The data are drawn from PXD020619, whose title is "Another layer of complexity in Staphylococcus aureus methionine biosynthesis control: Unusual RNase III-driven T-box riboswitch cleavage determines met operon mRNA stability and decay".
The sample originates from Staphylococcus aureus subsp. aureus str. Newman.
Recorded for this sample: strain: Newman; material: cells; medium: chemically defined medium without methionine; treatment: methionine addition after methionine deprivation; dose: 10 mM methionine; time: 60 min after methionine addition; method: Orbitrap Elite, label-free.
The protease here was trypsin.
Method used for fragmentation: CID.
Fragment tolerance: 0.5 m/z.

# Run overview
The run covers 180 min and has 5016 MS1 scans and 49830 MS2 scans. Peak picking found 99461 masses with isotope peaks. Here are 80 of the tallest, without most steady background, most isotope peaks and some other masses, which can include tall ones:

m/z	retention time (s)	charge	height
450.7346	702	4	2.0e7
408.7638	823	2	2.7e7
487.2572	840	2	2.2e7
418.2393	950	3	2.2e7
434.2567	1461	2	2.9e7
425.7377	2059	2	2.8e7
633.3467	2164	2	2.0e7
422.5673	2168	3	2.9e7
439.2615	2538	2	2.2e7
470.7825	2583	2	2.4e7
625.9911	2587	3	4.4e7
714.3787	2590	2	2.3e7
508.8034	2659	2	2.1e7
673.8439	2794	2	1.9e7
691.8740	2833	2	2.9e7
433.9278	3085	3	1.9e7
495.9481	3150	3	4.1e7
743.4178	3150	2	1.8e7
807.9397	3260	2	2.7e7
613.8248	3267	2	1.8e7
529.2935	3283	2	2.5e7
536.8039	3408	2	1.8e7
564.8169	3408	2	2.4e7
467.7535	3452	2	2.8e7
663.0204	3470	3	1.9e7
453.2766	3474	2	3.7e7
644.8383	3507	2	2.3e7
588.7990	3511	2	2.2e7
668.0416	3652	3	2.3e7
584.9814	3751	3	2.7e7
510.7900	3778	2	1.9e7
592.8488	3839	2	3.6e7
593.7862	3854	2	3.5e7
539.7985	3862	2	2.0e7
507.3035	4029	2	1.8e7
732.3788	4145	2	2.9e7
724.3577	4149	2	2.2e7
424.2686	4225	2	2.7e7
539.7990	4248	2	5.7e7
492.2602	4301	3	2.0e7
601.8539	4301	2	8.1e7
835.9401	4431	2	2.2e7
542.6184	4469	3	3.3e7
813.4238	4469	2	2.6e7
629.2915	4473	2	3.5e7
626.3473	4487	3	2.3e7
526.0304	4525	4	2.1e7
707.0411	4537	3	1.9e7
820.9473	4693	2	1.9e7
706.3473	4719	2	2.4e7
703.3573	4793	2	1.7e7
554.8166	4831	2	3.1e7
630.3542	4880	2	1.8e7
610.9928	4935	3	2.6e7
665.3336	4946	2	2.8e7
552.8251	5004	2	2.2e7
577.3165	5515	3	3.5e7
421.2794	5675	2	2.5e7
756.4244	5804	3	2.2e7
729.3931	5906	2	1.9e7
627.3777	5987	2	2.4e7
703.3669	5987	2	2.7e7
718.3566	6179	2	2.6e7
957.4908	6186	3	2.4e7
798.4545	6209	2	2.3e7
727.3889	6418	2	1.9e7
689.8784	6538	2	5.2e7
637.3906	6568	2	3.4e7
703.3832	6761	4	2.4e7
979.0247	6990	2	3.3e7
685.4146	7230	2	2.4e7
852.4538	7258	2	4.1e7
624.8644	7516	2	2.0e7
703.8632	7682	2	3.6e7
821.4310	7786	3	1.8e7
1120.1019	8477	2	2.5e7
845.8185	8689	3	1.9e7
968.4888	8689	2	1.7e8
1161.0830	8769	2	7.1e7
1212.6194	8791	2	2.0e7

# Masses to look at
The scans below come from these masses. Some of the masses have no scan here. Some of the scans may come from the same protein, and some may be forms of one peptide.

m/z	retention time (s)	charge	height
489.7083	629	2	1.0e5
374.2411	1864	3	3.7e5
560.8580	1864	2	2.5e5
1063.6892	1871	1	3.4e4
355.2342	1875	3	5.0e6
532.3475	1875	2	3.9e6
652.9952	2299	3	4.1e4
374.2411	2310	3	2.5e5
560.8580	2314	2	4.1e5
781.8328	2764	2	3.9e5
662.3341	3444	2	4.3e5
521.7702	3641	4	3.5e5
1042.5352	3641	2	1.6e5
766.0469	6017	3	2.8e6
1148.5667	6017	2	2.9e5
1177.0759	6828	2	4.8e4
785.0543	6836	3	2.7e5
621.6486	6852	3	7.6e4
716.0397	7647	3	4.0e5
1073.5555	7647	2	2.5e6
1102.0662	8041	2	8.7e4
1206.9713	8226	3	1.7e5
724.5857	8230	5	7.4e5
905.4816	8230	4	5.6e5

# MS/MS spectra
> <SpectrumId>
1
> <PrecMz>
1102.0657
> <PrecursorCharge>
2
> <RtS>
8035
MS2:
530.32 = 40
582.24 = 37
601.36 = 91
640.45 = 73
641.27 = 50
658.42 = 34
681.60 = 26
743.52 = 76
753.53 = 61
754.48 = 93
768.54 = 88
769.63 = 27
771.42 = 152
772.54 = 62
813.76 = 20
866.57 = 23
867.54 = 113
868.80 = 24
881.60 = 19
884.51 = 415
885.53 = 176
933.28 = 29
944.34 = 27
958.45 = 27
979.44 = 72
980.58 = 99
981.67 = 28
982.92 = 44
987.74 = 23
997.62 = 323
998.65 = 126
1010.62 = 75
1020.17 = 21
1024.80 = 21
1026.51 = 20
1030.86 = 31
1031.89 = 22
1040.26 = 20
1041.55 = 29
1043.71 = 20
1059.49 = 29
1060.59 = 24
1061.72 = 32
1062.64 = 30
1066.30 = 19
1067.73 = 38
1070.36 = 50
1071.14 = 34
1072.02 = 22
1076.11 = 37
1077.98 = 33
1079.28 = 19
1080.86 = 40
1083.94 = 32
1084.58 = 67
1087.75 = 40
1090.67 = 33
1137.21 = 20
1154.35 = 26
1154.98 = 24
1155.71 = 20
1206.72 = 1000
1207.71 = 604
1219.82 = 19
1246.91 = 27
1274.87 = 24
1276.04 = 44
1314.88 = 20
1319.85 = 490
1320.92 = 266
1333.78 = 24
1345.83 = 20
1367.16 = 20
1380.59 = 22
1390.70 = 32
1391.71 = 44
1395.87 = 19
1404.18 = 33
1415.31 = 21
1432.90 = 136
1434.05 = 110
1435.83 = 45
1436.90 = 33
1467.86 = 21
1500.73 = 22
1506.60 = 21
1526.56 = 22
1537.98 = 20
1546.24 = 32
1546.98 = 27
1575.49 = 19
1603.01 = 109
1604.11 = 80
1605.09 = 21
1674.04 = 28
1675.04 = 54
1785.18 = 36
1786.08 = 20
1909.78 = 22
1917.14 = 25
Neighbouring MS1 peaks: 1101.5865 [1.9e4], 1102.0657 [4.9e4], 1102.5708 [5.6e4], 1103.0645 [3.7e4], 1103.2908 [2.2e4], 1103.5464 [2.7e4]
Ion assignments:
y4 582.24
y6 +SV 768.54
y7 +I 881.60
y8 +E 1010.62
y10 +PV 1206.72
y11 +I 1319.85
y12 +I 1432.90
y14 +GL 1603.01
y15 +A 1674.04
y17 +DQ 1917.14
b4 530.32
b5 +A 601.36
b6 +G 658.42
b7 +L 771.42
b8 +I 884.51
b9 +I 997.62
b13 1435.83
b6-H2O 640.45
b7-H2O 753.53
b7-NH3 754.48
b8-H2O 866.57
b8-NH3 867.54
b9-NH3 980.58
a7 743.52
y6 isotope 769.63
b7 isotope 772.54
b8 isotope 885.53
b9-NH3 isotope 981.67
b9 isotope 998.65
y10 isotope 1207.71
y11 isotope 1320.92
y12 isotope 1434.05
b13 isotope 1436.90
Suggested sequence: [Carbamidomethyl]-TQDQAGLIIPVEISVYEDR, 60% / TQD[Carbamidomethyl]QAGLIIPVEISVYEDR, 5% / none of these, 35%
The doubt is over which residue is modified.

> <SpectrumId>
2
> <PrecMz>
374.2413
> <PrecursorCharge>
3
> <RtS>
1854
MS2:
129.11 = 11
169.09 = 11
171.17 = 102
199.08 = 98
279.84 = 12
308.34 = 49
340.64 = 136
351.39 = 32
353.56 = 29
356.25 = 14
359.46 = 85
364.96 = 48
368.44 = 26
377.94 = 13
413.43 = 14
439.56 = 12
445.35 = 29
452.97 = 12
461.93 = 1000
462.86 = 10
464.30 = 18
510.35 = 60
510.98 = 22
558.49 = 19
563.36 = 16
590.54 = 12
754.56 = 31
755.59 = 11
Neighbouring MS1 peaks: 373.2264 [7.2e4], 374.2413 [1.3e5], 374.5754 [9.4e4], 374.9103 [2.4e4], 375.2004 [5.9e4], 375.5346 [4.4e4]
Ion assignments:
y3 +LK[Carbamidomethyl]K 445.35
y6 +PVL 754.56
y8++ +PA 461.93
y8+++ 308.34
y9++ +P 510.35
y9+++ 340.64
b2 +TP 199.08
b5 +PAP 464.30
b6 +V 563.36
a2 171.17
precursor-H2O+++ 368.44
y6 isotope 755.59
Suggested sequence: TPPAPVLLK[Carbamidomethyl]K, 70% / none of these, 30%

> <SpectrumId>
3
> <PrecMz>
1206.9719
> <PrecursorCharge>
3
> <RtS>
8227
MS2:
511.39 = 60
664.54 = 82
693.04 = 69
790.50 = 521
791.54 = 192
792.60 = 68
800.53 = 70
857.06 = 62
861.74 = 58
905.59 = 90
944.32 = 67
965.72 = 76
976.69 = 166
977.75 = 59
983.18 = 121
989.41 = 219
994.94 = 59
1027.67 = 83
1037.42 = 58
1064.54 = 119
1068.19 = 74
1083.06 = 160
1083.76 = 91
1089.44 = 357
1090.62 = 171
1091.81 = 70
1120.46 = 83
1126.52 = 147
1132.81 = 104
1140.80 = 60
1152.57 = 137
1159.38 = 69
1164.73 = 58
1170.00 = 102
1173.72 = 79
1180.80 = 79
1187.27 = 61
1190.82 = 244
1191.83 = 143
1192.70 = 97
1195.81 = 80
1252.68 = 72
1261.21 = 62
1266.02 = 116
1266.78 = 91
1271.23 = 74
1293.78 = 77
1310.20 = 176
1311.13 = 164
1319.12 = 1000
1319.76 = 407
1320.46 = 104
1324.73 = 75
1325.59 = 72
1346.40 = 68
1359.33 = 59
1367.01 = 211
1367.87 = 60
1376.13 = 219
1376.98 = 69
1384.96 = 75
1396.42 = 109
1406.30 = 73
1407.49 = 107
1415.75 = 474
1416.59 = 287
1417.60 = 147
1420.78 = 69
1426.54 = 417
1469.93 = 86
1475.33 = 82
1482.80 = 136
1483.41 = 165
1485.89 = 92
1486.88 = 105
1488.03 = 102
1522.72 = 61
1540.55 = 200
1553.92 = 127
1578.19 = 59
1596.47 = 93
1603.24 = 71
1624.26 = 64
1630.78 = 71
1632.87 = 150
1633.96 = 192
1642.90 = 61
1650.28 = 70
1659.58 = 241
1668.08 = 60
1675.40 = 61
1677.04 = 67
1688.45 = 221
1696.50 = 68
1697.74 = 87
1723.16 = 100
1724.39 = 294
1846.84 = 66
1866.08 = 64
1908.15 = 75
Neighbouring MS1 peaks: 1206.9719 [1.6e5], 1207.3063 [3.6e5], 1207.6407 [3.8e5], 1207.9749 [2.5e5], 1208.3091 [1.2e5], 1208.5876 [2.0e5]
Ion assignments:
y7 790.50
y8 +D 905.59
y9 +A 976.69
y10 +I 1089.44
y11 +T 1190.82
y12++ +H 664.54
y13 +G 1384.96
y13++ 693.04
y14 +T 1485.89
y16++ +NI 857.06
y24++ 1319.12
b23++ 1266.02
b32++ 1723.16
y11-NH3 1173.72
b9-H2O 965.72
y7 isotope 791.54
y9 isotope 977.75
y10 isotope 1090.62
y11 isotope 1191.83
y14 isotope 1486.88
Suggested sequence: ILEGQDITLPELGRELENITGHTIADSTGEIKR, 90%

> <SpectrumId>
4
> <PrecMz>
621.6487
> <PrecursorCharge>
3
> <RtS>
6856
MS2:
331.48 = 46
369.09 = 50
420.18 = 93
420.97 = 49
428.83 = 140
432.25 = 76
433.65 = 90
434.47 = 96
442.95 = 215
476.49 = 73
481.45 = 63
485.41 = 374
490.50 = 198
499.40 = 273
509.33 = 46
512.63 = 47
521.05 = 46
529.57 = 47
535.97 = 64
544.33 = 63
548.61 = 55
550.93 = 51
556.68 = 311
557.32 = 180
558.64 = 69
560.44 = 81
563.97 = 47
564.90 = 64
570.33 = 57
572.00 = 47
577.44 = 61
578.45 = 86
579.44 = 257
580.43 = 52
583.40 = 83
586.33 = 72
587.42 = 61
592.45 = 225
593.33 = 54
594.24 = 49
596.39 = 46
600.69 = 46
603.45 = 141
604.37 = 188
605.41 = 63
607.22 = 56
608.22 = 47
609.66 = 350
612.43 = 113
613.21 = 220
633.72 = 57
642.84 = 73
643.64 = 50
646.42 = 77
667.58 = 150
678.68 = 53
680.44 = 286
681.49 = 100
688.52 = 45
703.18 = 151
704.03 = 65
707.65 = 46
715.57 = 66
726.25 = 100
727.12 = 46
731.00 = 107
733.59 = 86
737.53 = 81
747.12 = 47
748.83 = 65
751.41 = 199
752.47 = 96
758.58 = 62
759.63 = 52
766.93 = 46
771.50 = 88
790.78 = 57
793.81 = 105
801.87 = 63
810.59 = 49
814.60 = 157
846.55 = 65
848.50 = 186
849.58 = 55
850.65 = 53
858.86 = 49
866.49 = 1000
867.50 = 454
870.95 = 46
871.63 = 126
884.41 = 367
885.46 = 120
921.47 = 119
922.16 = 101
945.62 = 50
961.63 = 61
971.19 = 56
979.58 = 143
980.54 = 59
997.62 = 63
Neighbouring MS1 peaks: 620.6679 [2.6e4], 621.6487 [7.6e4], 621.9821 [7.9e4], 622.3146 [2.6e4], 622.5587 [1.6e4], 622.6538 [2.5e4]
Ion assignments:
y4 432.25
y5 +F 579.44
y6 +T 680.44
y7 +A 751.41
y8 +D 866.49
y9 +I 979.58
b7 884.41
b7++ 442.95
b8++ +I 499.40
b9++ +D 556.68
b10++ +A 592.45
b11++ +T 642.84
y8-H2O 848.50
b10-H2O++ 583.40
y9++ or b8-H2O++ 490.50
y5 isotope 580.43
y6 isotope 681.49
y7 isotope 752.47
y8-H2O isotope 849.58
y8 isotope 867.50
b7 isotope 885.46
y9 isotope 980.54
Suggested sequence: LN[Deamidated]HQQDFIDATFTALK, 45% / LNHQQ[Deamidated]DFIDATFTALK, 25% / LNHQ[Deamidated]QDFIDATFTALK, 25%
The doubt is over which residue is modified.

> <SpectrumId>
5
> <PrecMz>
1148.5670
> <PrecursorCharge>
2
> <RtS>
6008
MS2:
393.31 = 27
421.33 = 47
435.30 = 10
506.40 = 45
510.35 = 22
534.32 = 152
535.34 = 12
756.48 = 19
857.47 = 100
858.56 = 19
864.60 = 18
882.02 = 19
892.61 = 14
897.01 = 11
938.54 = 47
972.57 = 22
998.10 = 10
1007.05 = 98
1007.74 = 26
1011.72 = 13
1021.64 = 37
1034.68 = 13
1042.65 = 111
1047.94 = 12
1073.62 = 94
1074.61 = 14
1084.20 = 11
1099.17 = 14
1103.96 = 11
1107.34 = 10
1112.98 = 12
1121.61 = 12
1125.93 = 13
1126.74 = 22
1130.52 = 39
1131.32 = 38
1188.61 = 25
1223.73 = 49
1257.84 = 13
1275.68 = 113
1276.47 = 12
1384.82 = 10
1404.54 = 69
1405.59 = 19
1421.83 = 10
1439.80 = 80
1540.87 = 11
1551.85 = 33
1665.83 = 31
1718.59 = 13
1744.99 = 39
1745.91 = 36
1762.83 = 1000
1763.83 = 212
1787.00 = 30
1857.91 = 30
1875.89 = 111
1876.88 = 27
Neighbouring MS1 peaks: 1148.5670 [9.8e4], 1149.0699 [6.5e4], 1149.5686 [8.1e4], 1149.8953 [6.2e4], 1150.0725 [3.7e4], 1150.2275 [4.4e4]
Ion assignments:
y4 510.35
y6 +FV 756.48
y7 +T 857.47
y8 +D 972.57
y9 +T 1073.62
y10 +D 1188.61
y11 +S 1275.68
y13 +FE 1551.85
y14 +N 1665.83
y15 +P 1762.83
y16 +L 1875.89
y16++ 938.54
y17++ +H 1007.05
y18++ +A 1042.65
b5 534.32
b8 +PNF 892.61
b9 +E 1021.64
b11 +SD 1223.73
b13 +TD 1439.80
b16 +TFV 1787.00
y15-H2O 1744.99
a4 393.31
a5 506.40
b5 isotope 535.34
y7 isotope 858.56
y9 isotope 1074.61
y15 isotope 1763.83
y16 isotope 1876.88
Suggested sequence: VIAHLPNFESDTDTFVATYR, 99%

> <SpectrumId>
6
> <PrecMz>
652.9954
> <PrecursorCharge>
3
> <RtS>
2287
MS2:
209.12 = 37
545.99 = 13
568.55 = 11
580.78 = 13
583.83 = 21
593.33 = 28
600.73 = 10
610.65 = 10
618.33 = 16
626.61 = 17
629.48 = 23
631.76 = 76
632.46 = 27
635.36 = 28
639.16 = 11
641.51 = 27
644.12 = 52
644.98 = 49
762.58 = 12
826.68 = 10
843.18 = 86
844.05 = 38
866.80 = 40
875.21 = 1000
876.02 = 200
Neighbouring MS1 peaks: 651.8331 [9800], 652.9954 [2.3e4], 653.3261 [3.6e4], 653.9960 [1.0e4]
Ion assignments: none made
Suggested sequence: none found

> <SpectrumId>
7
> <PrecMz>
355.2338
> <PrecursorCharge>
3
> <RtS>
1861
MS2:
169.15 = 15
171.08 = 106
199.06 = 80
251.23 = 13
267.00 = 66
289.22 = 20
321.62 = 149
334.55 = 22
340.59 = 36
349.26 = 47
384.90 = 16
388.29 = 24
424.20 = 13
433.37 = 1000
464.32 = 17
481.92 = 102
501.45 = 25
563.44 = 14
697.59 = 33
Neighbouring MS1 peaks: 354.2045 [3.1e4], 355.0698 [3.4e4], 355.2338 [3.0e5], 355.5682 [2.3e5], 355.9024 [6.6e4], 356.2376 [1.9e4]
Ion assignments:
y3 +LKK 388.29
y4 +L 501.45
y6 +PV 697.59
y8++ +PA 433.37
y8+++ 289.22
y9++ +P 481.92
y9+++ 321.62
b2 +TP 199.06
b5 +PAP 464.32
b6 +V 563.44
a2 171.08
Suggested sequence: TPPAPVLLKK, 99%

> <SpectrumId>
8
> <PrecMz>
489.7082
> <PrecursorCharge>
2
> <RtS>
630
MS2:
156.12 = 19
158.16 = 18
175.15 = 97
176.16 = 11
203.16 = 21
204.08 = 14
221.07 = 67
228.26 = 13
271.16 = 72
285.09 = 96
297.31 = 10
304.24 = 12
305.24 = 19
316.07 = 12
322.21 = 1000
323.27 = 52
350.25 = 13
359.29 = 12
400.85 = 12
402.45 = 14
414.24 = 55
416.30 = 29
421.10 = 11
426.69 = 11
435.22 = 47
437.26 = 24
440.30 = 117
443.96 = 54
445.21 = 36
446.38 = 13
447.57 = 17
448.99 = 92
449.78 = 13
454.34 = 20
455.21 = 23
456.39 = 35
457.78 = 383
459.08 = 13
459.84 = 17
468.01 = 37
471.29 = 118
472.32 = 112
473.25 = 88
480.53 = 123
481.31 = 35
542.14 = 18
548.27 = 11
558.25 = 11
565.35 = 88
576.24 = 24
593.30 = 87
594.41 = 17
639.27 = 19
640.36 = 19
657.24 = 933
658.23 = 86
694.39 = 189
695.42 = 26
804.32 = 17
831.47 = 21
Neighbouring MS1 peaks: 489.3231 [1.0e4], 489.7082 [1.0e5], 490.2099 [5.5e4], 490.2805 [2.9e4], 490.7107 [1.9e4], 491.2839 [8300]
Ion assignments:
y1 +R 175.15
y2 +F 322.21
y3 +D 437.26
y4 +Q 565.35
y5 +E 694.39
y6 +H 831.47
y6++ 416.30
b2 +M[Oxidation]H 285.09
b3 +E 414.24
b5 +QD 657.24
precursor-H2O++ 480.53
b5 isotope 658.23
y5 isotope 695.42
Suggested sequence: M[Oxidation]HEQDFR, 99%

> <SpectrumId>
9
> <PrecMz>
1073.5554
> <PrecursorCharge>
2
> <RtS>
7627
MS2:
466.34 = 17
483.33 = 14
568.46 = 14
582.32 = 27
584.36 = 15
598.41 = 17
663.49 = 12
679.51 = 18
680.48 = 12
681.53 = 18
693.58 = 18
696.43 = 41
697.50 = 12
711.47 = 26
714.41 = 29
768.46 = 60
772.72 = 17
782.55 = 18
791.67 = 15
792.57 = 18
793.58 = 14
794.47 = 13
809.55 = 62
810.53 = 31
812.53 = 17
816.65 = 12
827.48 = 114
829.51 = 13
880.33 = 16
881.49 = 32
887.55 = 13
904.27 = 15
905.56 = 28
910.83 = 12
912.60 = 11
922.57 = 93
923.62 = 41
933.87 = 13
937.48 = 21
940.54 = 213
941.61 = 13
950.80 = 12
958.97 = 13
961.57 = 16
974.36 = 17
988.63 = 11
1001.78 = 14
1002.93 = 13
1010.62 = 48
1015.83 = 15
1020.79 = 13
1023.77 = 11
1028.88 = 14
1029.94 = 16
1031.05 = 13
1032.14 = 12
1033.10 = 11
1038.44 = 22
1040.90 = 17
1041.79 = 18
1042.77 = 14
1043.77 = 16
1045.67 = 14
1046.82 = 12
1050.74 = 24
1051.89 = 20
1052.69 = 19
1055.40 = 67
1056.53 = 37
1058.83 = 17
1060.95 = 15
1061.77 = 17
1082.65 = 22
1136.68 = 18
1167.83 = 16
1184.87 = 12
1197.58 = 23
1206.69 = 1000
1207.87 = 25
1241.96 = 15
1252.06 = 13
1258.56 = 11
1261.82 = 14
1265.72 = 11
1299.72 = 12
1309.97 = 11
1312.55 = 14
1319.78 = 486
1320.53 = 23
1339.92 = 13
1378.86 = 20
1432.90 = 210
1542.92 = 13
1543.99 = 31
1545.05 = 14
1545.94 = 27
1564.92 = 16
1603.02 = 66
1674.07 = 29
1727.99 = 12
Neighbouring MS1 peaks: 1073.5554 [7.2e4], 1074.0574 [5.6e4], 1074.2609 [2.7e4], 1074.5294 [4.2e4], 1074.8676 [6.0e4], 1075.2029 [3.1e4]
Ion assignments:
y4 582.32
y6 +SV 768.46
y7 +I 881.49
y8 +E 1010.62
y10 +PV 1206.69
y11 +I 1319.78
y12 +I 1432.90
y13 +L 1545.94
y14 +G 1603.02
y15 +A 1674.07
b7 714.41
b8 +I 827.48
b9 +I 940.54
b7-H2O 696.43
b8-H2O 809.55
b9-H2O 922.57
b9 isotope 941.61
y10 isotope 1207.87
Suggested sequence: TQDQAGLIIPVEISVYEDR, 99%

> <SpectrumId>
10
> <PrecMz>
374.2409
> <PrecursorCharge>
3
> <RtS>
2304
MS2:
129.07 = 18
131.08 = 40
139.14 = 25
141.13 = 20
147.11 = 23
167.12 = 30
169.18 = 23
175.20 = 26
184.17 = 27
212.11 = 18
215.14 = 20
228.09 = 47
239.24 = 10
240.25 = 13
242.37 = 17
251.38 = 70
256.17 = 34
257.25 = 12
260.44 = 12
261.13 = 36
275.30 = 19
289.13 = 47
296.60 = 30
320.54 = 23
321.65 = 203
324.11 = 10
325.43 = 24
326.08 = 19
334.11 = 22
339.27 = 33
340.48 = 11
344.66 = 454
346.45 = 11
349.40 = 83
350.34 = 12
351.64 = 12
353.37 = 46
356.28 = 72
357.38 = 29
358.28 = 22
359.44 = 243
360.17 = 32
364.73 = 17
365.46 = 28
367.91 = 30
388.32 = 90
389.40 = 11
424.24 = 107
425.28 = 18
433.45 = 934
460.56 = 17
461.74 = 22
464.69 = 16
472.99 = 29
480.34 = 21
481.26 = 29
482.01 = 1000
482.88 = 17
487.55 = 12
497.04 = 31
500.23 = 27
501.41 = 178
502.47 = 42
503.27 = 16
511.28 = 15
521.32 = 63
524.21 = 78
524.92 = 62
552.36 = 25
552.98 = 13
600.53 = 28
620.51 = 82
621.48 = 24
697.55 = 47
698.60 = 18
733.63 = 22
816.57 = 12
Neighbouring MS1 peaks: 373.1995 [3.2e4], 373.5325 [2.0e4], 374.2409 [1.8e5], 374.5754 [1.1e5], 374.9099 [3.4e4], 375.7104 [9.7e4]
Against scan 7, this peptide measures about 57.02 Da heavier. Recurring here: scan 7's y3, y4, y6, y8++, y9++ and y9+++. Moved by the same mass: scan 7's b2 to 256.17, b5 to 521.32, b6 to 620.51.
Ion assignments:
y1 +K 147.11
y3 +LK 388.32
y4 +L 501.41
y5 +V 600.53
y6 +P 697.55
y6++ 349.40
y8++ +PA 433.45
y9++ +P 482.01
y9+++ 321.65
b2 +[Carbamidomethyl]-TP 256.17
b3 +P 353.37
b4 +A 424.24
b5 +P 521.32
b5++ 261.13
b6 +V 620.51
a1 131.08
y3 isotope 389.40
b4 isotope 425.28
y4 isotope 502.47
b6 isotope 621.48
y6 isotope 698.60
Suggested sequence: [Carbamidomethyl]-TPPAPVLLKK, 90%

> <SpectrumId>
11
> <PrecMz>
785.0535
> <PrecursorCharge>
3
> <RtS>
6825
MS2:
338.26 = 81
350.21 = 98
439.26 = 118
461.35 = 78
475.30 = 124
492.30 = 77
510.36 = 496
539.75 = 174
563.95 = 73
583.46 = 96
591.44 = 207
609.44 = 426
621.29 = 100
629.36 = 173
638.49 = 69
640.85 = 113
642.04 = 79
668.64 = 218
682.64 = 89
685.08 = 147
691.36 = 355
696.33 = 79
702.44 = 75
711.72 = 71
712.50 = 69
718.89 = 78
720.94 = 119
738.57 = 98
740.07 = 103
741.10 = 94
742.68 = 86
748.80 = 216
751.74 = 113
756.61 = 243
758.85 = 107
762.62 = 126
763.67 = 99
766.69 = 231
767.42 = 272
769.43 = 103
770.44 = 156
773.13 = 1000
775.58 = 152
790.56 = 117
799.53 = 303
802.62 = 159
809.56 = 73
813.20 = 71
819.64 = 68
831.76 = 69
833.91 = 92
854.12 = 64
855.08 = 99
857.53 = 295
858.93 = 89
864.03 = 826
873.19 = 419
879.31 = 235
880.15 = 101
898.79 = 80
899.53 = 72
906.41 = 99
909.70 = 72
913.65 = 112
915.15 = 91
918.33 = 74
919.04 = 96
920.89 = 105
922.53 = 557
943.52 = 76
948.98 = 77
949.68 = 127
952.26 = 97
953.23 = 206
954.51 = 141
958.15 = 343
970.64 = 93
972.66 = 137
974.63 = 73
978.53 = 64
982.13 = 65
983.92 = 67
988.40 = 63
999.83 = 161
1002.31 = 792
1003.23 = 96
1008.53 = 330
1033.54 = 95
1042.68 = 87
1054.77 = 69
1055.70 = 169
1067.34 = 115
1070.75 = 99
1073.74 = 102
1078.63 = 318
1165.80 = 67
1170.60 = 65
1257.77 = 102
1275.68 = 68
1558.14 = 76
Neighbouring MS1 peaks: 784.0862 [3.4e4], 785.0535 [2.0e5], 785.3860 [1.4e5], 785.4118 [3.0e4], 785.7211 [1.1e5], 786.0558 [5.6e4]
Ion assignments:
y2 +YR 338.26
y3 +T 439.26
y4 +A 510.36
y5 +V 609.44
y6 +F 756.61
y7 +T 857.53
y8 +D 972.66
y9 +T 1073.74
y11 +SD 1275.68
y11++ 638.49
b5 591.44
b7 +PN 802.62
b8++ +F 475.30
b9 +E 1078.63
b10 +S 1165.80
b10++ 583.46
b11++ +D 640.85
b12++ +T 691.36
b13++ +D 748.80
b14++ +T 799.53
b15++ +F 873.19
b16++ +V 922.53
b17++ +A 958.15
b18++ +T 1008.53
y4-H2O 492.30
y8-H2O 954.51
y10-H2O 1170.60
y13-H2O++ 767.42
b12-H2O++ 682.64
b13-H2O++ 740.07
b14-H2O++ 790.56
b15-H2O++ 864.03
b16-H2O++ 913.65
Suggested sequence: VIAH[Carbamidomethyl]LPNFESDTDTFVATYR, 35% / [Carbamidomethyl]-VIAHLPNFESDTDTFVATYR, 25% / none of these, 40%
The doubt is over which residue is modified.

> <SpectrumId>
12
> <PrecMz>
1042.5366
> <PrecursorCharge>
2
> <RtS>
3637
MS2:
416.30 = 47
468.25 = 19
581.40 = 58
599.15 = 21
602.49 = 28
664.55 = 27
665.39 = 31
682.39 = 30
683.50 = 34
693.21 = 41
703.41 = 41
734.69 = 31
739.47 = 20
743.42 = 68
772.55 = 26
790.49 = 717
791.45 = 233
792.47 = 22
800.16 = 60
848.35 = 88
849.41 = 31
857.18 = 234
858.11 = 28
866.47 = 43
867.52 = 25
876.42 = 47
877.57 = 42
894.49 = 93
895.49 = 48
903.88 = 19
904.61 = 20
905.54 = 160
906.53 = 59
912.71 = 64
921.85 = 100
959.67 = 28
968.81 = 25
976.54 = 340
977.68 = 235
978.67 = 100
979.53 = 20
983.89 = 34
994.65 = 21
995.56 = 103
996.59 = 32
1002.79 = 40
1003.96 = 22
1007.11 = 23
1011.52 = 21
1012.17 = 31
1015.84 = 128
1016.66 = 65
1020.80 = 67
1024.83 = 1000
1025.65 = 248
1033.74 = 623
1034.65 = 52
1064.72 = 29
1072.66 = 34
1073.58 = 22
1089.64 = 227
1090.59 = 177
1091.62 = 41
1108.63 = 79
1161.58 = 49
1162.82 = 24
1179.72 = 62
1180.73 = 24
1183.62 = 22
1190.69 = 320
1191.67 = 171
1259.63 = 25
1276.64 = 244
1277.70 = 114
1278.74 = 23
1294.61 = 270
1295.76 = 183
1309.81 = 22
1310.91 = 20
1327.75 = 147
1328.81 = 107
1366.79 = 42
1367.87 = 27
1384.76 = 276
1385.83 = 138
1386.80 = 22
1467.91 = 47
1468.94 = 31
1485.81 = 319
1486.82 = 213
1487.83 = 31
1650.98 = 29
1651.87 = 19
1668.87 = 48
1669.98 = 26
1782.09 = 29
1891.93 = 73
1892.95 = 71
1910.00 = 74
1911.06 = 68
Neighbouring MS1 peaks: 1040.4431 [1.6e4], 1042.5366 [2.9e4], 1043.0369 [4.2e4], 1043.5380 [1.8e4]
Relative to scan 3, the neutral mass is about 1534.84 Da lighter. The peaks in common include that scan's y8, y9, y10, y11, y12++, y13, y14 and y16++.
Ion assignments:
y3 +IKR 416.30
y5 +GE 602.49
y6 +T 703.41
y7 +S 790.49
y8 +D 905.54
y9 +A 976.54
y10 +I 1089.64
y11 +T 1190.69
y12 +H 1327.75
y12++ 664.55
y13 +G 1384.76
y14 +T 1485.81
y14++ 743.42
y15++ +I 800.16
y16++ +N 857.18
y17++ +E 921.85
b8 894.49
b9 +T 995.56
b10 +I 1108.63
b11 +A 1179.72
b12 +D 1294.61
b16 1668.87
b18 +IK 1910.00
y7-H2O 772.55
y10-NH3 1072.66
y12-H2O 1309.81
y13-H2O 1366.79
b4-H2O 468.25
b5-H2O 581.40
b6-H2O 682.39
b6-NH3 683.50
b7-H2O 739.47
b8-H2O 876.42
b11-H2O 1161.58
b12-H2O 1276.64
b18-H2O 1891.93
a8 866.47
precursor-H2O++ 1033.74
y7 isotope 791.45
b8 isotope 895.49
y8 isotope 906.53
y9 isotope 977.68
b9 isotope 996.59
y10-NH3 isotope 1073.58
b11 isotope 1180.73
y11 isotope 1191.67
b12-H2O isotope 1277.70
b12 isotope 1295.76
y12-H2O isotope 1310.91
y12 isotope 1328.81
y13-H2O isotope 1367.87
y13 isotope 1385.83
y14 isotope 1486.82
b16 isotope 1669.98
b18 isotope 1911.06
Suggested sequence: ELENITGHTIADSTGEIKR, 99%

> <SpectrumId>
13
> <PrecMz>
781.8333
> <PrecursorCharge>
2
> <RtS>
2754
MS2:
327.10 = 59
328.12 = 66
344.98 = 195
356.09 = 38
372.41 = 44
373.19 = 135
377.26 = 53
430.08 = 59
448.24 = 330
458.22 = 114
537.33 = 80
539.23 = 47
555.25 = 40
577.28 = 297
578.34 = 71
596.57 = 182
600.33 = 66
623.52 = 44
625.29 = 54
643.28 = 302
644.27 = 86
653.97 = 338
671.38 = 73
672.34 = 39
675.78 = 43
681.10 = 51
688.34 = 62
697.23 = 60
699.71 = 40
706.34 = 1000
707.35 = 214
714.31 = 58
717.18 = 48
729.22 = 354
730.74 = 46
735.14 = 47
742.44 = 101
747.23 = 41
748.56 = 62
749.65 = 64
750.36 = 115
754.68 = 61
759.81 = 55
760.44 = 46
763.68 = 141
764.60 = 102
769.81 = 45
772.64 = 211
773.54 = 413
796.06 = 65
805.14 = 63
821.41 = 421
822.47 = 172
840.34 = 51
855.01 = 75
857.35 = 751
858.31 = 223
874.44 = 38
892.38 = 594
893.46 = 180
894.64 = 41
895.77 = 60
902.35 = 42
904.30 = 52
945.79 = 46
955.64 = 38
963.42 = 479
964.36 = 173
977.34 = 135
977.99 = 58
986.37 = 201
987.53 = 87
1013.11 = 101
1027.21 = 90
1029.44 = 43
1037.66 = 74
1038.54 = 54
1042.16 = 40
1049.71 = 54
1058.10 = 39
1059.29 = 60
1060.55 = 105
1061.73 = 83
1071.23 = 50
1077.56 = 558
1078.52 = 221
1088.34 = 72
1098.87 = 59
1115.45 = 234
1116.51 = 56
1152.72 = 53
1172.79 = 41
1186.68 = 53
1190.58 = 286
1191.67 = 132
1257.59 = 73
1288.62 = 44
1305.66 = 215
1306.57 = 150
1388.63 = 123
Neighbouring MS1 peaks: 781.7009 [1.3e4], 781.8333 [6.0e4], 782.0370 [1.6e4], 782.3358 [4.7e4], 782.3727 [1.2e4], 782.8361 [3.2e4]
Ion assignments:
y3 +AMR 377.26
y4 +A 448.24
y5 +E 577.28
y6 +E 706.34
y7 +D 821.41
y8 +A 892.38
y9 +A 963.42
y10 +N 1077.56
y10++ 539.23
y11 +L 1190.58
b3 +M[Oxidation]QD[Dehydrated] 373.19
b5 +LN 600.33
b6 +A 671.38
b7 +A 742.44
b8 +D 857.35
b9 +E 986.37
b10 +E 1115.45
b12 +AA 1257.59
b13 +M 1388.63
y6-H2O 688.34
y8-H2O 874.44
b3-NH3 356.09
b8-NH3 840.34
a4 458.22
a6 643.28
a7 714.31
precursor-H2O++ 772.64
y5 isotope 578.34
b6 isotope 672.34
y6 isotope 707.35
y7 isotope 822.47
b8 isotope 858.31
y8 isotope 893.46
y9 isotope 964.36
b9 isotope 987.53
y10 isotope 1078.52
b10 isotope 1116.51
y11 isotope 1191.67
Suggested sequence: M[Oxidation]QD[Dehydrated]LNAADEEAAMR, 75% / none of these, 25%

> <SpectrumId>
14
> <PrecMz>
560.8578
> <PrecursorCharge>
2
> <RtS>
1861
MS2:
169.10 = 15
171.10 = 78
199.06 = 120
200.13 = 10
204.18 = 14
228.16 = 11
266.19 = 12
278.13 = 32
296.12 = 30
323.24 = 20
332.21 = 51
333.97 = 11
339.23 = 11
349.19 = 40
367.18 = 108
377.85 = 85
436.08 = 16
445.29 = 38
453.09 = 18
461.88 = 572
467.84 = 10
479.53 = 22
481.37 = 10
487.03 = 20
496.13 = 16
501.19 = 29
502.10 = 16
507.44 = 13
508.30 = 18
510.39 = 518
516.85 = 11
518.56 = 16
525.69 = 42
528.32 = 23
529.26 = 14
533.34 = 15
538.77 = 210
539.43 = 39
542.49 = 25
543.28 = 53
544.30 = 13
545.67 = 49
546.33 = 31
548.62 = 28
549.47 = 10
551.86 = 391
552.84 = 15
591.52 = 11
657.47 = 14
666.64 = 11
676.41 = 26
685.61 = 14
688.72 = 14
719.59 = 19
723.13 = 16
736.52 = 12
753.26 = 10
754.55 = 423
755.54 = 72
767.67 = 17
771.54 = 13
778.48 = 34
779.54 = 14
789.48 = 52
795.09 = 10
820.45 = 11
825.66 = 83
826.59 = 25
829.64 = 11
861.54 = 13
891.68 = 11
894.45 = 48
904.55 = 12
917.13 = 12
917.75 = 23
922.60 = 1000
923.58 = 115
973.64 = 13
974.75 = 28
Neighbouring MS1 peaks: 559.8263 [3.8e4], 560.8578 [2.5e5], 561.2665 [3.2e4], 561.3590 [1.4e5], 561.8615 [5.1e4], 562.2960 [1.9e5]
Compared with scan 7, the neutral mass is about 57.02 Da heavier. Recurring here: that scan's b2. Moved by the same mass, divided by the ion's charge: scan 7's y3 to 445.29, y6 to 754.55, y8++ to 461.88, y9++ to 510.39.
Ion assignments:
y2 +K[Carbamidomethyl]K 332.21
y3 +L 445.29
y6 +PVL 754.55
y6++ 377.85
y7 +A 825.66
y8 +P 922.60
y8++ 461.88
y9++ +P 510.39
b2 +TP 199.06
b3 +P 296.12
b4 +A 367.18
b7 +PVL 676.41
b8 +L 789.48
b3-H2O 278.13
b4-H2O 349.19
b6-NH3 546.33
a2 171.10
precursor-H2O++ 551.86
y6 isotope 755.54
y7 isotope 826.59
y8 isotope 923.58
Suggested sequence: TPPAPVLLK[Carbamidomethyl]K, 60% / TPPAPVLLKK[Carbamidomethyl], 15% / none of these, 25%
The doubt is over which residue is modified.

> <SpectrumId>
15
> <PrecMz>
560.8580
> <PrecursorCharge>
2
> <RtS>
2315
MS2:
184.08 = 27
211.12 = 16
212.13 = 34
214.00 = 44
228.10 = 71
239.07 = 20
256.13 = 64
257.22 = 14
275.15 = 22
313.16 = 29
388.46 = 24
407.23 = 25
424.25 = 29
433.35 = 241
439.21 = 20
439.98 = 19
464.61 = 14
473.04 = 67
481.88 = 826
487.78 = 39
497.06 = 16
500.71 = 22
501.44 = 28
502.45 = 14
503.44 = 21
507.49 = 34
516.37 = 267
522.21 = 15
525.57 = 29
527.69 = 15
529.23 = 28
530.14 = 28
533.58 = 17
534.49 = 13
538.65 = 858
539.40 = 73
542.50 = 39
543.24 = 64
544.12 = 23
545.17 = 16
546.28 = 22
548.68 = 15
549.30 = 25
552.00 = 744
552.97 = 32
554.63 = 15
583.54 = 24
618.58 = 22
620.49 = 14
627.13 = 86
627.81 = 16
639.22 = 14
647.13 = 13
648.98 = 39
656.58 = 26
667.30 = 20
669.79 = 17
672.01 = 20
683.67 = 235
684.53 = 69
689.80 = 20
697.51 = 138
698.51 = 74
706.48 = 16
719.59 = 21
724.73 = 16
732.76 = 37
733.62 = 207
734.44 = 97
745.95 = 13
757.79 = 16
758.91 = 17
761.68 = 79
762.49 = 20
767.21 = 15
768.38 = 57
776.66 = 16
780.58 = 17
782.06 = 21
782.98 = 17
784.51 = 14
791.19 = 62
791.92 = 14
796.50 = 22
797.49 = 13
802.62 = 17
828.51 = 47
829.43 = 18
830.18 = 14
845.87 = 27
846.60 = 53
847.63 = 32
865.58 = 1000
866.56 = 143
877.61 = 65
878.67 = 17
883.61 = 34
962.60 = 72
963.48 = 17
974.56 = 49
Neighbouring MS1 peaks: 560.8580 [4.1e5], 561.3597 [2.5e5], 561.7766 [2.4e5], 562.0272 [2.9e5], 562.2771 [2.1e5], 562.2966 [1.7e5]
The same neutral mass as scan 10, in a different charge state and at about the same time. Shared peaks include that scan's b2, b4, y4, y6, y8++ and y9++.
Ion assignments:
y2 +KK 275.15
y4 +LL 501.44
y6 +PV 697.51
y8 +PA 865.58
y8++ 433.35
y9 +P 962.60
y9++ 481.88
b2 +[Carbamidomethyl]-TP 256.13
b4 +PA 424.25
b8 846.60
b9 +K 974.56
b8-H2O 828.51
a2 228.10
precursor-H2O++ 552.00
y6 isotope 698.51
b8-H2O isotope 829.43
b8 isotope 847.63
y8 isotope 866.56
y9 isotope 963.48
Suggested sequence: [Carbamidomethyl]-TPPAPVLLKK, 75% / none of these, 25%

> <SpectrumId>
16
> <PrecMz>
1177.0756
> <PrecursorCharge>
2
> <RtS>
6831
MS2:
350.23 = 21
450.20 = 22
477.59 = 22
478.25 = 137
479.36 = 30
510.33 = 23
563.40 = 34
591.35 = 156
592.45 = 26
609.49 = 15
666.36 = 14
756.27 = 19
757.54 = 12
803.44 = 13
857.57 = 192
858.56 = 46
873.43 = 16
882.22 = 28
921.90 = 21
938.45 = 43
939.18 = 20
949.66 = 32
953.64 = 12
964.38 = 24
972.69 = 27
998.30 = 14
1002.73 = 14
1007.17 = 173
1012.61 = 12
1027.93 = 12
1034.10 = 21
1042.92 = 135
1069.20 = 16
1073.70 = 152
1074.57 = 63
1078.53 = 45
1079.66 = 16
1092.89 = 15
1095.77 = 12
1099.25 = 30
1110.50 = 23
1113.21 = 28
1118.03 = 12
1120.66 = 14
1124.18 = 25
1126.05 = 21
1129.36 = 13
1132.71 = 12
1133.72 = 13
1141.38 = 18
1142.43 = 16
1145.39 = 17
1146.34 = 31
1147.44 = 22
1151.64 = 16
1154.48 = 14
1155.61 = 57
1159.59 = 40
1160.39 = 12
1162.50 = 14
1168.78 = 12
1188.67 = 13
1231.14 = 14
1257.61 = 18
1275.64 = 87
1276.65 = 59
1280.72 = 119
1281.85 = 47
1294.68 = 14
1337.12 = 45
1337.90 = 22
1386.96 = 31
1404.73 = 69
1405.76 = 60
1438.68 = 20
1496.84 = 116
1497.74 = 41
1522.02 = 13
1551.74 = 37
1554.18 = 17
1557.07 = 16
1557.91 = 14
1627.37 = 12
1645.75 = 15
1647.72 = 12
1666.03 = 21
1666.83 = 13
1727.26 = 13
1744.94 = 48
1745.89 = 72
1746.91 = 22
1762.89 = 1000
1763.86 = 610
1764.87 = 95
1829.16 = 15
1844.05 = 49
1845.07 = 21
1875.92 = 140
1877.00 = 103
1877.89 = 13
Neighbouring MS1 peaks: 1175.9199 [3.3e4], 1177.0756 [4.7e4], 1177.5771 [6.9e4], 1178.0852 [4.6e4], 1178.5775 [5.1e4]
Against scan 5, the neutral mass is about 57.02 Da heavier. The peaks in common include that scan's y9, y11, y13, y15, y16, y16++, y17++ and y18++. Moved by the same mass: that scan's b8 to 949.66, b9 to 1078.53, b11 to 1280.72, b13 to 1496.84, b16 to 1844.05.
Ion assignments:
y4 510.33
y7 +TFV 857.57
y8 +D 972.69
y9 +T 1073.70
y11 +SD 1275.64
y12 +E 1404.73
y13 +F 1551.74
y15 +PN 1762.89
y15++ 882.22
y16 +L 1875.92
y16++ 938.45
y17++ +H 1007.17
y18++ +A 1042.92
y19++ +I 1099.25
b4 478.25
b8 949.66
b9 +E 1078.53
b11 +SD 1280.72
b13 +TD 1496.84
b15 +TF 1744.94
b16 +V 1844.05
y15-NH3 1745.89
a5 563.40
b5 or y5-H2O 591.35
b4 isotope 479.36
y7 isotope 858.56
y9 isotope 1074.57
b9 isotope 1079.66
y11 isotope 1276.65
b11 isotope 1281.85
y12 isotope 1405.76
b13 isotope 1497.74
y15-NH3 isotope 1746.91
y15 isotope 1763.86
b16 isotope 1845.07
y16 isotope 1877.00
Suggested sequence: [Carbamidomethyl]-VIAHLPNFESDTDTFVATYR, 90%

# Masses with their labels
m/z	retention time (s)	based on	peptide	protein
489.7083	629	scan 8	M[Oxidation]HEQDFR	Uncharacterized protein (A0A0H3K6N5)
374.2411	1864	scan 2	TPPAPVLLK[Carbamidomethyl]K (uncertain)	rplK, if the peptide is right
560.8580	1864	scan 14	TPPAPVLLK[Carbamidomethyl]K (uncertain)	rplK, if the peptide is right
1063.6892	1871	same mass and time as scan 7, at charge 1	TPPAPVLLKK	rplK
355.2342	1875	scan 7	TPPAPVLLKK	rplK
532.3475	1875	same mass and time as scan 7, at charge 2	TPPAPVLLKK	rplK
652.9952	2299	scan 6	no label	-
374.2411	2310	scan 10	[Carbamidomethyl]-TPPAPVLLKK	rplK
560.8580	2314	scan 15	[Carbamidomethyl]-TPPAPVLLKK (uncertain)	rplK, if the peptide is right
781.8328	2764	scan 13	M[Oxidation]QD[Dehydrated]LNAADEEAAMR (uncertain)	rplK, if the peptide is right
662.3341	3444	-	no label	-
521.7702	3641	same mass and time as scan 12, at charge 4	ELENITGHTIADSTGEIKR	Uncharacterized protein (A0A0H3K6N5)
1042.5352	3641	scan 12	ELENITGHTIADSTGEIKR	Uncharacterized protein (A0A0H3K6N5)
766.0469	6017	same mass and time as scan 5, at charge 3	VIAHLPNFESDTDTFVATYR	Uncharacterized protein (A0A0H3K6N5)
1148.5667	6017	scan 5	VIAHLPNFESDTDTFVATYR	Uncharacterized protein (A0A0H3K6N5)
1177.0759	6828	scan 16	[Carbamidomethyl]-VIAHLPNFESDTDTFVATYR	Uncharacterized protein (A0A0H3K6N5)
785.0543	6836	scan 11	VIAH[Carbamidomethyl]LPNFESDTDTFVATYR (only a guess)	Uncharacterized protein (A0A0H3K6N5), if the peptide is right
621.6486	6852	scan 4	LN[Deamidated]HQQDFIDATFTALK (site uncertain)	Uncharacterized protein (A0A0H3K6N5)
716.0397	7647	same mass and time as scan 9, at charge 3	TQDQAGLIIPVEISVYEDR	rplK
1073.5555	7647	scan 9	TQDQAGLIIPVEISVYEDR	rplK
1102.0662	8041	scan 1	[Carbamidomethyl]-TQDQAGLIIPVEISVYEDR (uncertain)	rplK, if the peptide is right
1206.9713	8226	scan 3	ILEGQDITLPELGRELENITGHTIADSTGEIKR	Uncharacterized protein (A0A0H3K6N5)
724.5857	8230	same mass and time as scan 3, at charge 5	ILEGQDITLPELGRELENITGHTIADSTGEIKR	Uncharacterized protein (A0A0H3K6N5)
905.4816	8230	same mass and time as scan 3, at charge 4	ILEGQDITLPELGRELENITGHTIADSTGEIKR	Uncharacterized protein (A0A0H3K6N5)

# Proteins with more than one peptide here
- Scans 3, 4, 5, 8, 12 and 16: 5 peptides of Uncharacterized protein (NWMN_0647, A0A0H3K6N5). These scans cover residues 1-76 of its 99 residues. Scan 11 may belong here too.
- Scans 7, 9 and 10: 2 peptides of Large ribosomal subunit protein uL11 (rplK, P0A0F1). These scans cover residues 46-64 and 72-81 of its 140 residues. Scans 1, 2, 13, 14 and 15 may belong here too.